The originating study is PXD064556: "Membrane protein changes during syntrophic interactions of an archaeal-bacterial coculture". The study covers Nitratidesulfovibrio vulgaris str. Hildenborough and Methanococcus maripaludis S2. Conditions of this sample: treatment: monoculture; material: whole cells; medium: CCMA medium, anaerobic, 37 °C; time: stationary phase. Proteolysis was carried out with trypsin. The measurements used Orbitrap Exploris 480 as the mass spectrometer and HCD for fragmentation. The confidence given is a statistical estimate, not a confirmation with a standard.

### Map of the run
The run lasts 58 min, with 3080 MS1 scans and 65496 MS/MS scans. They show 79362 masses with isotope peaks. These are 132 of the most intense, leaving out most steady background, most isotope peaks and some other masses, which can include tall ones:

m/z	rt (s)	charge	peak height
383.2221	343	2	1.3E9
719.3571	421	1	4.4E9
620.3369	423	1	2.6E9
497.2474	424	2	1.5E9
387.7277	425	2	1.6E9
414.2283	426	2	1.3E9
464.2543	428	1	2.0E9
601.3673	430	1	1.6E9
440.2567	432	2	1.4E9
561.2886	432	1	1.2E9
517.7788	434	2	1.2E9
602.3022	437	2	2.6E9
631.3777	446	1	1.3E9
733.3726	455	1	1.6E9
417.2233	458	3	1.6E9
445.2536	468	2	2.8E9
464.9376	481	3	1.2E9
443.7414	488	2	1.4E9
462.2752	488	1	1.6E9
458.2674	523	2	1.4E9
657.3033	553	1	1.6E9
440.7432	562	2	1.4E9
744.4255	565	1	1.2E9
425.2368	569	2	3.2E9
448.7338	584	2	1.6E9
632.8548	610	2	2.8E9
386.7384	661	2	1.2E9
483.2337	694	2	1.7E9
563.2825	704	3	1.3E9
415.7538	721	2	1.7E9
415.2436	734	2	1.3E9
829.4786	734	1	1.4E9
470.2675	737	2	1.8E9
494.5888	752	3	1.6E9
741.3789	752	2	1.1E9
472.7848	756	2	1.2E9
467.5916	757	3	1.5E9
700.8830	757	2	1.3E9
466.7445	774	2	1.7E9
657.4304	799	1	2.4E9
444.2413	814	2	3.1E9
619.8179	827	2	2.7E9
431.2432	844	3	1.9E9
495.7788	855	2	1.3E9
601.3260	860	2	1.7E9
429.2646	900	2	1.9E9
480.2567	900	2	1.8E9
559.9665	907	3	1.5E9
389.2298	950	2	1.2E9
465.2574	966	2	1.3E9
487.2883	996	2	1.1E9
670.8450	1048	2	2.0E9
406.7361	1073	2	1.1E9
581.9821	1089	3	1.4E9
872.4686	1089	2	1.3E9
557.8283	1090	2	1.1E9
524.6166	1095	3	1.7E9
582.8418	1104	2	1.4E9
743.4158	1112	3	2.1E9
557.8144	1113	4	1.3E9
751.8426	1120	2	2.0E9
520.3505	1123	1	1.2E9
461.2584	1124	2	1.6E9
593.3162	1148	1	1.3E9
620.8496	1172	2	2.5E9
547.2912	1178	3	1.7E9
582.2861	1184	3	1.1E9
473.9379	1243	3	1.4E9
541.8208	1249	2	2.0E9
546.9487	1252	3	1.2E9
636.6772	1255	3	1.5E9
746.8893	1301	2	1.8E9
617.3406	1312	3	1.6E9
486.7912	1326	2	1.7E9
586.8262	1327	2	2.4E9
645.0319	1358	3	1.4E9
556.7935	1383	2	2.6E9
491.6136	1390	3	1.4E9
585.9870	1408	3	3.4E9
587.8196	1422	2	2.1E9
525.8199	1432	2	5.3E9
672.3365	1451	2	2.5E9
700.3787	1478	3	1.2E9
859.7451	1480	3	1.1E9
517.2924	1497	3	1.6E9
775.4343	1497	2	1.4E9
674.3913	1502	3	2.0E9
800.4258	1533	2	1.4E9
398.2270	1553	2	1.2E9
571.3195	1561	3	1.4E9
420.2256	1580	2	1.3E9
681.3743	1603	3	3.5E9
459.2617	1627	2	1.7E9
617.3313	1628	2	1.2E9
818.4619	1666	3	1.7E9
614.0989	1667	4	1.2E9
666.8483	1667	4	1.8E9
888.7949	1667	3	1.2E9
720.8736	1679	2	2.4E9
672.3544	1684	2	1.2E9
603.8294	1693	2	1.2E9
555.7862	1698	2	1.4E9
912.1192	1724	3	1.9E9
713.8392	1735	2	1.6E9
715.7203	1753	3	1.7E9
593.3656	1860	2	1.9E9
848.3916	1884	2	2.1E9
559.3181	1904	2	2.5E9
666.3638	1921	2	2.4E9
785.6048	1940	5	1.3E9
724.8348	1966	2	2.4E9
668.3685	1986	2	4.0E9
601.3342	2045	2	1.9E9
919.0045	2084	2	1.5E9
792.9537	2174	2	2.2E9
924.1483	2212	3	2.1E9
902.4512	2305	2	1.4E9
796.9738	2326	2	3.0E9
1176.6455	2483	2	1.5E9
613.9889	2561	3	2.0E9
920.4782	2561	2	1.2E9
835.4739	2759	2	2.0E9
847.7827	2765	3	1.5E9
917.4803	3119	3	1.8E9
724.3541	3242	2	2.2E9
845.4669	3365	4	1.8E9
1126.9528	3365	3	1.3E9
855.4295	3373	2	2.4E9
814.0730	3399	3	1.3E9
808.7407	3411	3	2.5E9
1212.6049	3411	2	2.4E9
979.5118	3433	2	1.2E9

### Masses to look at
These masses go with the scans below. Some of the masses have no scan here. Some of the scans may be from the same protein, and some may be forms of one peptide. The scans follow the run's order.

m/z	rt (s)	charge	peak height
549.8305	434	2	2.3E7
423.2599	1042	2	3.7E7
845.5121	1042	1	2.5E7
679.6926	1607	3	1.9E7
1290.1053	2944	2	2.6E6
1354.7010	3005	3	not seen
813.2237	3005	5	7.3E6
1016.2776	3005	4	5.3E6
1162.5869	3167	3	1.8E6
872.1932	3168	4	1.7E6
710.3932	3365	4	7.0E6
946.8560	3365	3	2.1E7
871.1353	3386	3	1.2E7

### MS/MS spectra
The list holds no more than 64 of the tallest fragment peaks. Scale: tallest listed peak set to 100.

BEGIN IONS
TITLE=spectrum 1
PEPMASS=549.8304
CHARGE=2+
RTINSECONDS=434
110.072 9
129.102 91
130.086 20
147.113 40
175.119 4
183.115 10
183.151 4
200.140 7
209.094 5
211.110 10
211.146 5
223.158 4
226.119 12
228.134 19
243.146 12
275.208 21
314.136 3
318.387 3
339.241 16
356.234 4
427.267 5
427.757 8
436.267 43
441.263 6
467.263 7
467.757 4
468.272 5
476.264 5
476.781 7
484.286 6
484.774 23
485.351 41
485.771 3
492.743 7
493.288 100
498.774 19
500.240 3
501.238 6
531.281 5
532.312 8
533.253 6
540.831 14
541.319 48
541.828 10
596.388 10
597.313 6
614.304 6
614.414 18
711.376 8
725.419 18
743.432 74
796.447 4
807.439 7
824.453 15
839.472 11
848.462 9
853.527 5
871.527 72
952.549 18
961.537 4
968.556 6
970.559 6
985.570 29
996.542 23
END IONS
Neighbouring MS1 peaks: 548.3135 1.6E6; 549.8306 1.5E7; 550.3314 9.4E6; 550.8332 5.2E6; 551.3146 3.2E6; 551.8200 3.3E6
Assignment: INKEEPLKK (0.99)
From: UDP-N-acetylglucosamine 3-dehydrogenase (MMP0352, Q6M0B9)
Peak labels: y1-18 (129.102), y1-17 (130.086), y1 (147.113), int(PL-28) (183.151), a2 (200.140), b2-17 (211.110), int(PL) (211.146), b2 (228.134), int(NK) (243.146), y2 (275.208), int(PLK) (339.241), b3 (356.234), y7-17^2 (427.757), y7^2 (436.267), b4-18 (467.263), b8^2 (476.781), y8-18^2 (484.286), y8-17^2 (484.774), y4 (485.351), y8^2 (493.288), prec-17^2 (541.319), y6-18 (725.419), y6 (743.432), b7 (824.453), y7 (871.527), b8 (952.549), y8 (985.570)

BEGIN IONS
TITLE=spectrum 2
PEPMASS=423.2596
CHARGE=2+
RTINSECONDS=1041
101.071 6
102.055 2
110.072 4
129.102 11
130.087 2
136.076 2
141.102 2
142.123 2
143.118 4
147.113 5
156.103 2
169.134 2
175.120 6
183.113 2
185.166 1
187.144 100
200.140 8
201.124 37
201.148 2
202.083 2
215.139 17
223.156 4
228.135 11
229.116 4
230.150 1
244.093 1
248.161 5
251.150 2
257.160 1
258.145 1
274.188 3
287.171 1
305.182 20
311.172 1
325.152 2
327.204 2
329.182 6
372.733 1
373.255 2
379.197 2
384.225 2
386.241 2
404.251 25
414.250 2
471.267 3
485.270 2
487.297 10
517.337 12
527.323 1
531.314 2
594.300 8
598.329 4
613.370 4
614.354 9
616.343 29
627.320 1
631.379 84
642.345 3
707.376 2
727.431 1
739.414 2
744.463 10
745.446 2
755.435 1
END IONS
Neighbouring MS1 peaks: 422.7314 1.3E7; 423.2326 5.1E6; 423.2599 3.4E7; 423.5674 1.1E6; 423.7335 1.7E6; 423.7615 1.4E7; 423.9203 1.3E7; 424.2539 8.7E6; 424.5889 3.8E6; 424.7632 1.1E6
Assignment: TLNIVGTK (0.99)
From: UDP-N-acetylglucosamine 3-dehydrogenase (MMP0352, Q6M0B9)
Peak labels: y1-18 (129.102), y1-17 (130.087), y1 (147.113), a2 (187.144), int(LN-28) (200.140), b2 (215.139), int(LN) (228.135), y2-18 (230.150), y2 (248.161), int(VGT) (258.145), y3-18 (287.171), y3 (305.182), b3-18 (311.172), int(NIV) (327.204), b3 (329.182), y7^2 (372.733), int(NIVG) (384.225), y4-18 (386.241), y4 (404.251), prec-18^2 (414.250), y5 (517.337), y6-18 (613.370), y6-17 (614.354), y6 (631.379), y7-17 (727.431), y7 (744.463)

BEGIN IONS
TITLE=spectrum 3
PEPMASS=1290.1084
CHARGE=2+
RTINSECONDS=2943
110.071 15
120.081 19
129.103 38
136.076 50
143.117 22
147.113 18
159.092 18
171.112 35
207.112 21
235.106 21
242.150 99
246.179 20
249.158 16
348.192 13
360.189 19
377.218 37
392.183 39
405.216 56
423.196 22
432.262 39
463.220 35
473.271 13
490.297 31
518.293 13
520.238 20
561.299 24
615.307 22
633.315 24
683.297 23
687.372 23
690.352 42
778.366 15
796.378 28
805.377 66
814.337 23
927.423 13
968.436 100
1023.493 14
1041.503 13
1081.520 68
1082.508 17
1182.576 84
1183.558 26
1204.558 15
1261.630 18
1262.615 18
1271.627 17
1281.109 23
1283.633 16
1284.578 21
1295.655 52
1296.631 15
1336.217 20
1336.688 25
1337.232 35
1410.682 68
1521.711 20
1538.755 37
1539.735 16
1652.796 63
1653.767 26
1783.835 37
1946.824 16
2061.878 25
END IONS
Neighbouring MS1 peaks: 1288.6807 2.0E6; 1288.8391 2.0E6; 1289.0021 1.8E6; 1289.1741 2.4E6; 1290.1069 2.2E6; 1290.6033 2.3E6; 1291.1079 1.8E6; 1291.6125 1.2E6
Assignment: GIAYLDYMNQDLTLYDEEWVK (0.99)
From: UDP-N-acetylglucosamine 3-dehydrogenase (MMP0352, Q6M0B9)
Peak labels: y1-18 (129.103), imm(Y) (136.076), a2 (143.117), y1 (147.113), imm(W) (159.092), b2 (171.112), int(AY-28) (207.112), int(AY) (235.106), b3 (242.150), y2 (246.179), int(IAY) (348.192), a4 (377.218), int(YLD) (392.183), b4 (405.216), y3 (432.262), int(AYLD) (463.220), b5 (518.293), y4 (561.299), b6-18 (615.307), b6 (633.315), y5 (690.352), b7-18 (778.366), b7 (796.378), y6 (805.377), b8 (927.423), y7 (968.436), y8 (1081.520), y9 (1182.576), prec-18^2 (1281.109), b11 (1284.578), y10 (1295.655), y11 (1410.682), y12-17 (1521.711), y12 (1538.755), y13 (1652.796), y14 (1783.835), y16 (2061.878)

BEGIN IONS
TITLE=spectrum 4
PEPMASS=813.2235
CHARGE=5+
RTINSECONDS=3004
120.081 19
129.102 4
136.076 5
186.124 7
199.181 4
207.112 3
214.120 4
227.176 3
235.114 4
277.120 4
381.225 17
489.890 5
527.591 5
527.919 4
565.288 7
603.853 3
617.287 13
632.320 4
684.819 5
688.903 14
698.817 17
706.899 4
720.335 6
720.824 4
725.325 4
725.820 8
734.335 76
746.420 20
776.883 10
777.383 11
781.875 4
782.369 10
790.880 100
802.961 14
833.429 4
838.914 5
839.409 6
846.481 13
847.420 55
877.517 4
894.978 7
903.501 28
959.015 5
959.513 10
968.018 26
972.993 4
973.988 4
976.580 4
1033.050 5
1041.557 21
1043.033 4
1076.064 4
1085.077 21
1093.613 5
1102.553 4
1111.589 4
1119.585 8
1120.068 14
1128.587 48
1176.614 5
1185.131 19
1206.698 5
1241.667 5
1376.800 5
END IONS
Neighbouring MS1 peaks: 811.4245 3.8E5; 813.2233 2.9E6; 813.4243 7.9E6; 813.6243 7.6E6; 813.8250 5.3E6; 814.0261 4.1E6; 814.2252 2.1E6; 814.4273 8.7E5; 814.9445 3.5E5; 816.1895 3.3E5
Assignment: NVKHPNNNAEDYALIISSFENSIDGIIEVNRLTPHK (0.99)
From: UDP-N-acetylglucosamine 3-dehydrogenase (MMP0352, Q6M0B9)
Peak labels: imm(F) (120.081), y1-18 (129.102), imm(Y) (136.076), a2 (186.124), int(LI-28) (199.181), b2 (214.120), int(LI) (227.176), int(FE) (277.120), y3 (381.225), b13^3 (489.890), b14^3 (527.591), b15^3 (565.288), y10^2 (603.853), b11^2 (617.287), y12^2 (688.903), b12^2 (698.817), b13-18^2 (725.325), b13-17^2 (725.820), b13^2 (734.335), y13^2 (746.420), b14-18^2 (781.875), b14-17^2 (782.369), b14^2 (790.880), y14^2 (802.961), b15-17^2 (838.914), b15-17^2 M+1 (839.409), y15^2 (846.481), b15^2 (847.420), y16-17^2 (894.978), y16^2 (903.501), y17-18^2 (959.015), y17-17^2 (959.513), y17^2 (968.018), y18-17^2 (1033.050), y18^2 (1041.557), y19-18^2 (1076.064), y19^2 (1085.077), y9 (1093.613), y20-18^2 (1119.585), y20-17^2 (1120.068), y20^2 (1128.587), y21-17^2 (1176.614), y21^2 (1185.131), y10 (1206.698), y22^2 (1241.667), y12 (1376.800)

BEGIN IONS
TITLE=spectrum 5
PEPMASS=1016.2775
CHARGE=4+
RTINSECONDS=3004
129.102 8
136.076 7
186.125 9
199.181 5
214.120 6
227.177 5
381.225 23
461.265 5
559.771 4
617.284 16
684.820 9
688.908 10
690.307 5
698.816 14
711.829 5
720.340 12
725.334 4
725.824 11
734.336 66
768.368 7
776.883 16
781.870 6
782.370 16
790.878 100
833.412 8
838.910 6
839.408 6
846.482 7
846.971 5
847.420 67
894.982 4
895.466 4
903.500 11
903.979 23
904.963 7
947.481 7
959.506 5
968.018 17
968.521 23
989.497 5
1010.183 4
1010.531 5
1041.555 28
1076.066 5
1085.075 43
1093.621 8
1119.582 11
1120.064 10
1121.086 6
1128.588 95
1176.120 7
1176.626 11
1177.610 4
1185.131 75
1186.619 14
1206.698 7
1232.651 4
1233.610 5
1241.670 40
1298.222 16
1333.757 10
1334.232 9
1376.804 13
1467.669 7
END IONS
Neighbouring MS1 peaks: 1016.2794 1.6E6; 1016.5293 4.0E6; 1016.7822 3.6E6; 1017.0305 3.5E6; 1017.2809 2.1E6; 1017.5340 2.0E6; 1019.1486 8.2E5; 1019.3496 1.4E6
Same neutral mass as scan 4, at another charge and at about the same time. Recurring here: scan 4's y15^2, y16^2, y17^2, y18^2, y19^2, y20^2, y21^2 and y22^2.
Assignment: NVKHPNNNAEDYALIISSFENSIDGIIEVNRLTPHK (0.99)
From: UDP-N-acetylglucosamine 3-dehydrogenase (MMP0352, Q6M0B9)
Peak labels: y1-18 (129.102), imm(Y) (136.076), a2 (186.125), int(LI-28) (199.181), b2 (214.120), int(LI) (227.177), y3 (381.225), b4-18 (461.265), b10^2 (559.771), b11^2 (617.284), y12^2 (688.908), b12-17^2 (690.307), b12^2 (698.816), b13-18^2 (725.334), b13-17^2 (725.824), b13^2 (734.336), b14-18^2 (781.870), b14-17^2 (782.370), b14^2 (790.878), b15-17^2 (838.910), b15-17^2 M+1 (839.408), y15^2 (846.482), b15^2 (847.420), y16-17^2 (894.982), y16^2 (903.500), b17^2 (947.481), y17-17^2 (959.506), y17^2 (968.018), y17^2 M+1 (968.521), b9 (989.497), y18^2 (1041.555), y19-18^2 (1076.066), y19^2 (1085.075), y9 (1093.621), y20-18^2 (1119.582), y20^2 (1128.588), y21-18^2 (1176.120), y21-17^2 (1176.626), y21^2 (1185.131), y10 (1206.698), y22^2 (1241.670), y23^2 (1298.222), y12 (1376.804), b13 (1467.669)

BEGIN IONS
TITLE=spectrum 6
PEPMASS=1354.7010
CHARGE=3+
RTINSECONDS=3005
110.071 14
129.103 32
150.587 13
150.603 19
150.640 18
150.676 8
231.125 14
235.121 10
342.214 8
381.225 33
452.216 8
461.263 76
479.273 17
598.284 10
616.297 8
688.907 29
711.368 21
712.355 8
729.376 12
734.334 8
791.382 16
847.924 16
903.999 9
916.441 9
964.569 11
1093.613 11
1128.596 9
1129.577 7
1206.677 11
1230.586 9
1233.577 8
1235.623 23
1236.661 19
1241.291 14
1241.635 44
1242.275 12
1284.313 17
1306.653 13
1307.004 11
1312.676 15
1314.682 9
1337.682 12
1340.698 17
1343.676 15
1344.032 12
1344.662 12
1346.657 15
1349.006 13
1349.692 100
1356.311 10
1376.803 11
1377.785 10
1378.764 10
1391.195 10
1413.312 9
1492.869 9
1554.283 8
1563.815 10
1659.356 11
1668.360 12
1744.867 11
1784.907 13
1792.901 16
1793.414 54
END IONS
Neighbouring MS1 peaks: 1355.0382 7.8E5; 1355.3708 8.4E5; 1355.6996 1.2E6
The same neutral mass as scan 4, in a different charge state and at about the same time. Shared peaks include that scan's b13^2, y3, y9, y12, y12^2 and y20^2.
Assignment: NVKHPNNNAEDYALIISSFENSIDGIIEVNRLTPHK (0.90)
From: UDP-N-acetylglucosamine 3-dehydrogenase (MMP0352, Q6M0B9)
Peak labels: imm(H) (110.071), y1-18 (129.103), b3 (342.214), y3 (381.225), b4-18 (461.263), b4 (479.273), y12^2 (688.907), b13^2 (734.334), y8 (964.569), y9 (1093.613), y20^2 (1128.596), y12 (1376.803), y28-18^2 (1563.815)

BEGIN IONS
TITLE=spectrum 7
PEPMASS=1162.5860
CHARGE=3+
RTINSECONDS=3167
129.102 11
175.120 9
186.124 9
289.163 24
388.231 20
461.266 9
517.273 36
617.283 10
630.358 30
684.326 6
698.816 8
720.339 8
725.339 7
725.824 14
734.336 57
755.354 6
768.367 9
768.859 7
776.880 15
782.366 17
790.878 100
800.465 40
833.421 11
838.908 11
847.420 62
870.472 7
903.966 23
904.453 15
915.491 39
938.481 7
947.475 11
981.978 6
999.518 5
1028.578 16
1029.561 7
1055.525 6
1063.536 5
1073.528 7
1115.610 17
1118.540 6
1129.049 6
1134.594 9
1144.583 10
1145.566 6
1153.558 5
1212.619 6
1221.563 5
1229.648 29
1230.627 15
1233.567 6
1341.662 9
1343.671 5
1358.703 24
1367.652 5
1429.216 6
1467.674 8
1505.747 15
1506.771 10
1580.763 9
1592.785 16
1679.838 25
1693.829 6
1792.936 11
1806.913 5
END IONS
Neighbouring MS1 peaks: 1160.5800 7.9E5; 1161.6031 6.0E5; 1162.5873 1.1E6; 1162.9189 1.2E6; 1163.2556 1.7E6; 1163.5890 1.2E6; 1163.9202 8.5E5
Compared with scan 5, the neutral mass is about 576.34 Da lighter. Shared peaks include scan 5's b11^2, b12^2, b13, b13^2, b14^2, b15^2 and b17^2. Moved by the same mass: that scan's y9 to 517.273 (y4 here), y10 to 630.358 (y5 here), y12 to 800.465 (y7 here).
Assignment: NVKHPNNNAEDYALIISSFENSIDGIIEVNR (0.99)
From: UDP-N-acetylglucosamine 3-dehydrogenase (MMP0352, Q6M0B9)
Peak labels: y1 (175.120), a2 (186.124), y2 (289.163), y3 (388.231), b4-18 (461.266), y4 (517.273), b11^2 (617.283), y5 (630.358), b12^2 (698.816), b13-18^2 (725.339), b13-17^2 (725.824), b13^2 (734.336), b14-17^2 (782.366), b14^2 (790.878), y7 (800.465), b15-17^2 (838.908), b15^2 (847.420), b16^2 (903.966), y8 (915.491), b17-18^2 (938.481), b17^2 (947.475), b18-18^2 (981.978), y9 (1028.578), b19-18^2 (1055.525), y10 (1115.610), b10 (1118.540), b20^2 (1129.049), y11-17 (1212.619), y11 (1229.648), b11 (1233.567), y24^2 (1341.662), y12 (1358.703), b13 (1467.674), y13 (1505.747), b14 (1580.763), y14 (1592.785), y15 (1679.838), b15 (1693.829), y16 (1792.936), b16 (1806.913)

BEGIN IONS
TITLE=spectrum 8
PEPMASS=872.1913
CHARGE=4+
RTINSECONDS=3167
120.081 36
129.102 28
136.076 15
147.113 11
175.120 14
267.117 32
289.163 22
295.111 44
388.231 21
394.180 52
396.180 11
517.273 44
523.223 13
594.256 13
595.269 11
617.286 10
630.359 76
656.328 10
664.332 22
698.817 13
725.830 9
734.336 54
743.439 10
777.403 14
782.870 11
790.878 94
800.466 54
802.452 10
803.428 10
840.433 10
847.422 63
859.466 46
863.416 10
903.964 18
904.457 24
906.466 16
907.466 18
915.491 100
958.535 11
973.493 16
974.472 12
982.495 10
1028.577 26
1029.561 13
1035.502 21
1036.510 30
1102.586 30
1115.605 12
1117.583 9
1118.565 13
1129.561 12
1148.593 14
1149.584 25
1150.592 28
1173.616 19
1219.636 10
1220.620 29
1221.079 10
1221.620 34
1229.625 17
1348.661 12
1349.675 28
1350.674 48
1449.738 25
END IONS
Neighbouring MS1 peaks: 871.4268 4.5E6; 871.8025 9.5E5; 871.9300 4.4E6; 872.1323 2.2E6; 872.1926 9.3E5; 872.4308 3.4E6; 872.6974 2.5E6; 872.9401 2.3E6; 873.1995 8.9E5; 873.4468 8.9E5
The same neutral mass as scan 7, at another charge and at about the same time. Shared peaks include that scan's y2, y3, y4, y5, y7, y8, y9 and y10.
Assignment: NVKHPNNNAEDYALIISSFENSIDGIIEVNR (0.99)
From: UDP-N-acetylglucosamine 3-dehydrogenase (MMP0352, Q6M0B9)
Peak labels: imm(F) (120.081), imm(Y) (136.076), y1 (175.120), y2 (289.163), y3 (388.231), y4 (517.273), b11^2 (617.286), y5 (630.359), b12^2 (698.817), b13^2 (734.336), y6 (743.439), b14^2 (790.878), y7 (800.466), b15^2 (847.422), b16^2 (903.964), y8 (915.491), y9 (1028.577), y10 (1115.605), b22-17^2 (1221.079)
Probably mixed in: M[Oxidation]FVEALEEIAM[Oxidation]DIAK/2 at m/z 871.42, with y1 (147.113), b2 (295.111), b3 (394.180), b4 (523.223), b5 (594.256), y6 (664.332), y8 (906.466), y9 (1035.502), y10 (1148.593), y12 (1348.661)

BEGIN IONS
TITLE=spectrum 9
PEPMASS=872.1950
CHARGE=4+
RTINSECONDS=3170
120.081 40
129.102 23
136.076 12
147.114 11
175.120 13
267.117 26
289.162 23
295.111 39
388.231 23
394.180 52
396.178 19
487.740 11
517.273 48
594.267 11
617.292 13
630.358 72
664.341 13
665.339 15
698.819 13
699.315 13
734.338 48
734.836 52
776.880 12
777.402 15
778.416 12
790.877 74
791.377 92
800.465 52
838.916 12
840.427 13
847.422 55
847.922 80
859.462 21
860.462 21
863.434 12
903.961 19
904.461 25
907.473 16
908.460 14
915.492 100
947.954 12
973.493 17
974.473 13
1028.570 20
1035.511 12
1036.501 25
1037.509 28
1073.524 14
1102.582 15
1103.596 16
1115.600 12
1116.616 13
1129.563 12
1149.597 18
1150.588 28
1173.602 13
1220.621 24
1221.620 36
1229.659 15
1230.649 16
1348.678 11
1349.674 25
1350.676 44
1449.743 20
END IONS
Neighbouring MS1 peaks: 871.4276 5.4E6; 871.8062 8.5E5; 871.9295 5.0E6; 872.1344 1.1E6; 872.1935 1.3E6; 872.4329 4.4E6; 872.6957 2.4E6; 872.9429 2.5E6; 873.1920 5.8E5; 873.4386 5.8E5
The same neutral mass as scan 7, in a different charge state and at about the same time. Shared peaks include scan 7's y3, y4, y5, y7, y8, y9, y10 and y11.
Assignment: NVKHPNNNAEDYALIISSFENSIDGIIEVNR (0.99)
From: UDP-N-acetylglucosamine 3-dehydrogenase (MMP0352, Q6M0B9)
Peak labels: imm(F) (120.081), imm(Y) (136.076), y1 (175.120), y2 (289.162), y3 (388.231), y4 (517.273), b11^2 (617.292), y5 (630.358), b12^2 (698.819), b12^2 M+1 (699.315), b13^2 (734.338), b13^2 M+1 (734.836), b14^2 (790.877), b14^2 M+1 (791.377), y7 (800.465), b15-17^2 (838.916), y15^2 (840.427), b15^2 (847.422), b15^2 M+1 (847.922), b16^2 (903.961), b16^2 M+1 (904.461), y8 (915.492), y9 (1028.570), y10 (1115.600), y11 (1229.659)

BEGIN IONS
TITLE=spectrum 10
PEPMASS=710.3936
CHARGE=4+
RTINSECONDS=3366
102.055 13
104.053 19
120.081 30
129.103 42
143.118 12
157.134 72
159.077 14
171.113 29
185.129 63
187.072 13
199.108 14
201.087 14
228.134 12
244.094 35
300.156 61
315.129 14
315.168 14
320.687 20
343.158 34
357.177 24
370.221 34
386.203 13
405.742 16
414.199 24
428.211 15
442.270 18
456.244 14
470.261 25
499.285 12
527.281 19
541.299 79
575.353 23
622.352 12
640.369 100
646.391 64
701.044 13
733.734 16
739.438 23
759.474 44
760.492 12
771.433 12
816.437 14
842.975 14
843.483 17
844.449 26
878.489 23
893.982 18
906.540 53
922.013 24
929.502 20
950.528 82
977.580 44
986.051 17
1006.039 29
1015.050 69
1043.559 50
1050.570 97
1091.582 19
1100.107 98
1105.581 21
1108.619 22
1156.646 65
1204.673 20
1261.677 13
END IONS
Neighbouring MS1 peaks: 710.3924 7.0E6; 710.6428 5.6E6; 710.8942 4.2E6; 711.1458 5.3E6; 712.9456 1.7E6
Assignment: IADAGVILDLAVHDIDVMAFLANSKVK (0.99)
From: UDP-N-acetylglucosamine 3-dehydrogenase (MMP0352, Q6M0B9)
Peak labels: imm(M) (104.053), imm(F) (120.081), y1-18 (129.103), int(AV-28) (143.118), a2 (157.134), int(AD-28) (159.077), int(AV) (171.113), b2 (185.129), int(AD) (187.072), int(AGV) (228.134), int(DAG) (244.094), b3 (300.156), int(ADAG) (315.129), int(LANS) (386.203), b5 (428.211), a6 (499.285), b6 (527.281), y5 (575.353), b7-18 (622.352), b7 (640.369), y6 (646.391), y20^3 (733.734), y7 (759.474), y21^3 (771.433), b16^2 (816.437), y15^2 (844.449), y16^2 (893.982), y8 (906.540), y17^2 (929.502), y9 (977.580), y18^2 (986.051), y19^2 (1043.559), y20^2 (1100.107), y10 (1108.619), y21^2 (1156.646)

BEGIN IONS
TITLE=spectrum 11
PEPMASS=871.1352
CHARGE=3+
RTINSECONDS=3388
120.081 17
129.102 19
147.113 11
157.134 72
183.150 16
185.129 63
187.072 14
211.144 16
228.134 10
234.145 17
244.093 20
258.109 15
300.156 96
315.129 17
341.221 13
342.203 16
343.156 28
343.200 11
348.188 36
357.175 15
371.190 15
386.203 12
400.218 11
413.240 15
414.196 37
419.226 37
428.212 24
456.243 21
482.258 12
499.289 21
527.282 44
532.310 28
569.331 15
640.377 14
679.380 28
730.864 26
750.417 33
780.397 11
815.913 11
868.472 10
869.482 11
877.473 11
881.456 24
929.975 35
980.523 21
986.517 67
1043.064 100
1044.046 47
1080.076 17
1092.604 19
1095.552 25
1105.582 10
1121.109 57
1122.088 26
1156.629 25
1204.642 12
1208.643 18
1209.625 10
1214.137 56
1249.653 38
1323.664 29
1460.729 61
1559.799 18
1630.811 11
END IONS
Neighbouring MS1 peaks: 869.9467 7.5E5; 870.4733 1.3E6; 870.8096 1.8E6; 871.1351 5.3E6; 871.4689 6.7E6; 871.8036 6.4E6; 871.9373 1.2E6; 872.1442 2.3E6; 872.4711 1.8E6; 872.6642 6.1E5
Against scan 10, this peptide measures about 227.16 Da lighter. The peaks in common include scan 10's b2, b3, b5, b6 and b7. Shifted by that mass: that scan's y5 to 348.188 (y3 here), y6 to 419.226 (y4 here), y7 to 532.310 (y5 here), y8 to 679.380 (y6 here), y9 to 750.417 (y7 here).
Assignment: IADAGVILDLAVHDIDVMAFLANSK (0.99)
From: UDP-N-acetylglucosamine 3-dehydrogenase (MMP0352, Q6M0B9)
Peak labels: imm(F) (120.081), y1-18 (129.102), y1 (147.113), a2 (157.134), b2 (185.129), int(AD) (187.072), int(AGV) (228.134), y2 (234.145), int(DAG) (244.093), int(ADA) (258.109), b3 (300.156), int(ADAG) (315.129), int(AGVI) (341.221), int(ILD) (342.203), a4 (343.200), y3 (348.188), b4 (371.190), int(LANS) (386.203), a5 (400.218), int(LDLA) (413.240), y4 (419.226), b5 (428.212), y9-17^2 (482.258), a6 (499.289), b6 (527.282), y5 (532.310), b7 (640.377), y6 (679.380), y13^2 (730.864), y7 (750.417), y14^2 (780.397), y15^2 (815.913), b9 (868.472), b9 M+1 (869.482), y8 (881.456), y17^2 (929.975), y9 (980.523), y18^2 (986.517), y19^2 (1043.064), y20^2 (1092.604), y10 (1095.552), y21^2 (1121.109), y22^2 (1156.629), y11 (1208.643), y23^2 (1214.137), y24^2 (1249.653), y12 (1323.664), y13 (1460.729), y14 (1559.799), y15 (1630.811)

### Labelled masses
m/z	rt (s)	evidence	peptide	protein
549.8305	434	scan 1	INKEEPLKK	MMP0352
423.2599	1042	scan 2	TLNIVGTK	MMP0352
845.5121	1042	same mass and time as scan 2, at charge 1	TLNIVGTK	MMP0352
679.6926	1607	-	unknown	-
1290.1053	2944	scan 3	GIAYLDYMNQDLTLYDEEWVK	MMP0352
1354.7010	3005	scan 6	NVKHPNNNAEDYALIISSFENSIDGIIEVNRLTPHK	MMP0352
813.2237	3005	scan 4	NVKHPNNNAEDYALIISSFENSIDGIIEVNRLTPHK	MMP0352
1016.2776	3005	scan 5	NVKHPNNNAEDYALIISSFENSIDGIIEVNRLTPHK	MMP0352
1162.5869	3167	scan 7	NVKHPNNNAEDYALIISSFENSIDGIIEVNR	MMP0352
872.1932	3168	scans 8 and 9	NVKHPNNNAEDYALIISSFENSIDGIIEVNR	MMP0352
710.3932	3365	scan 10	IADAGVILDLAVHDIDVMAFLANSKVK	MMP0352
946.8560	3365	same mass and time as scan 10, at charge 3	IADAGVILDLAVHDIDVMAFLANSKVK	MMP0352
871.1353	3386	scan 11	IADAGVILDLAVHDIDVMAFLANSK	MMP0352

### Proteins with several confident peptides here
- Scans 1, 2, 3, 4, 5, 6, 7, 8, 9, 10 and 11: 7 peptides of UDP-N-acetylglucosamine 3-dehydrogenase (MMP0352, Q6M0B9). These scans cover residues 160-186, 194-229, 232-260 and 264-272 of its 311 residues.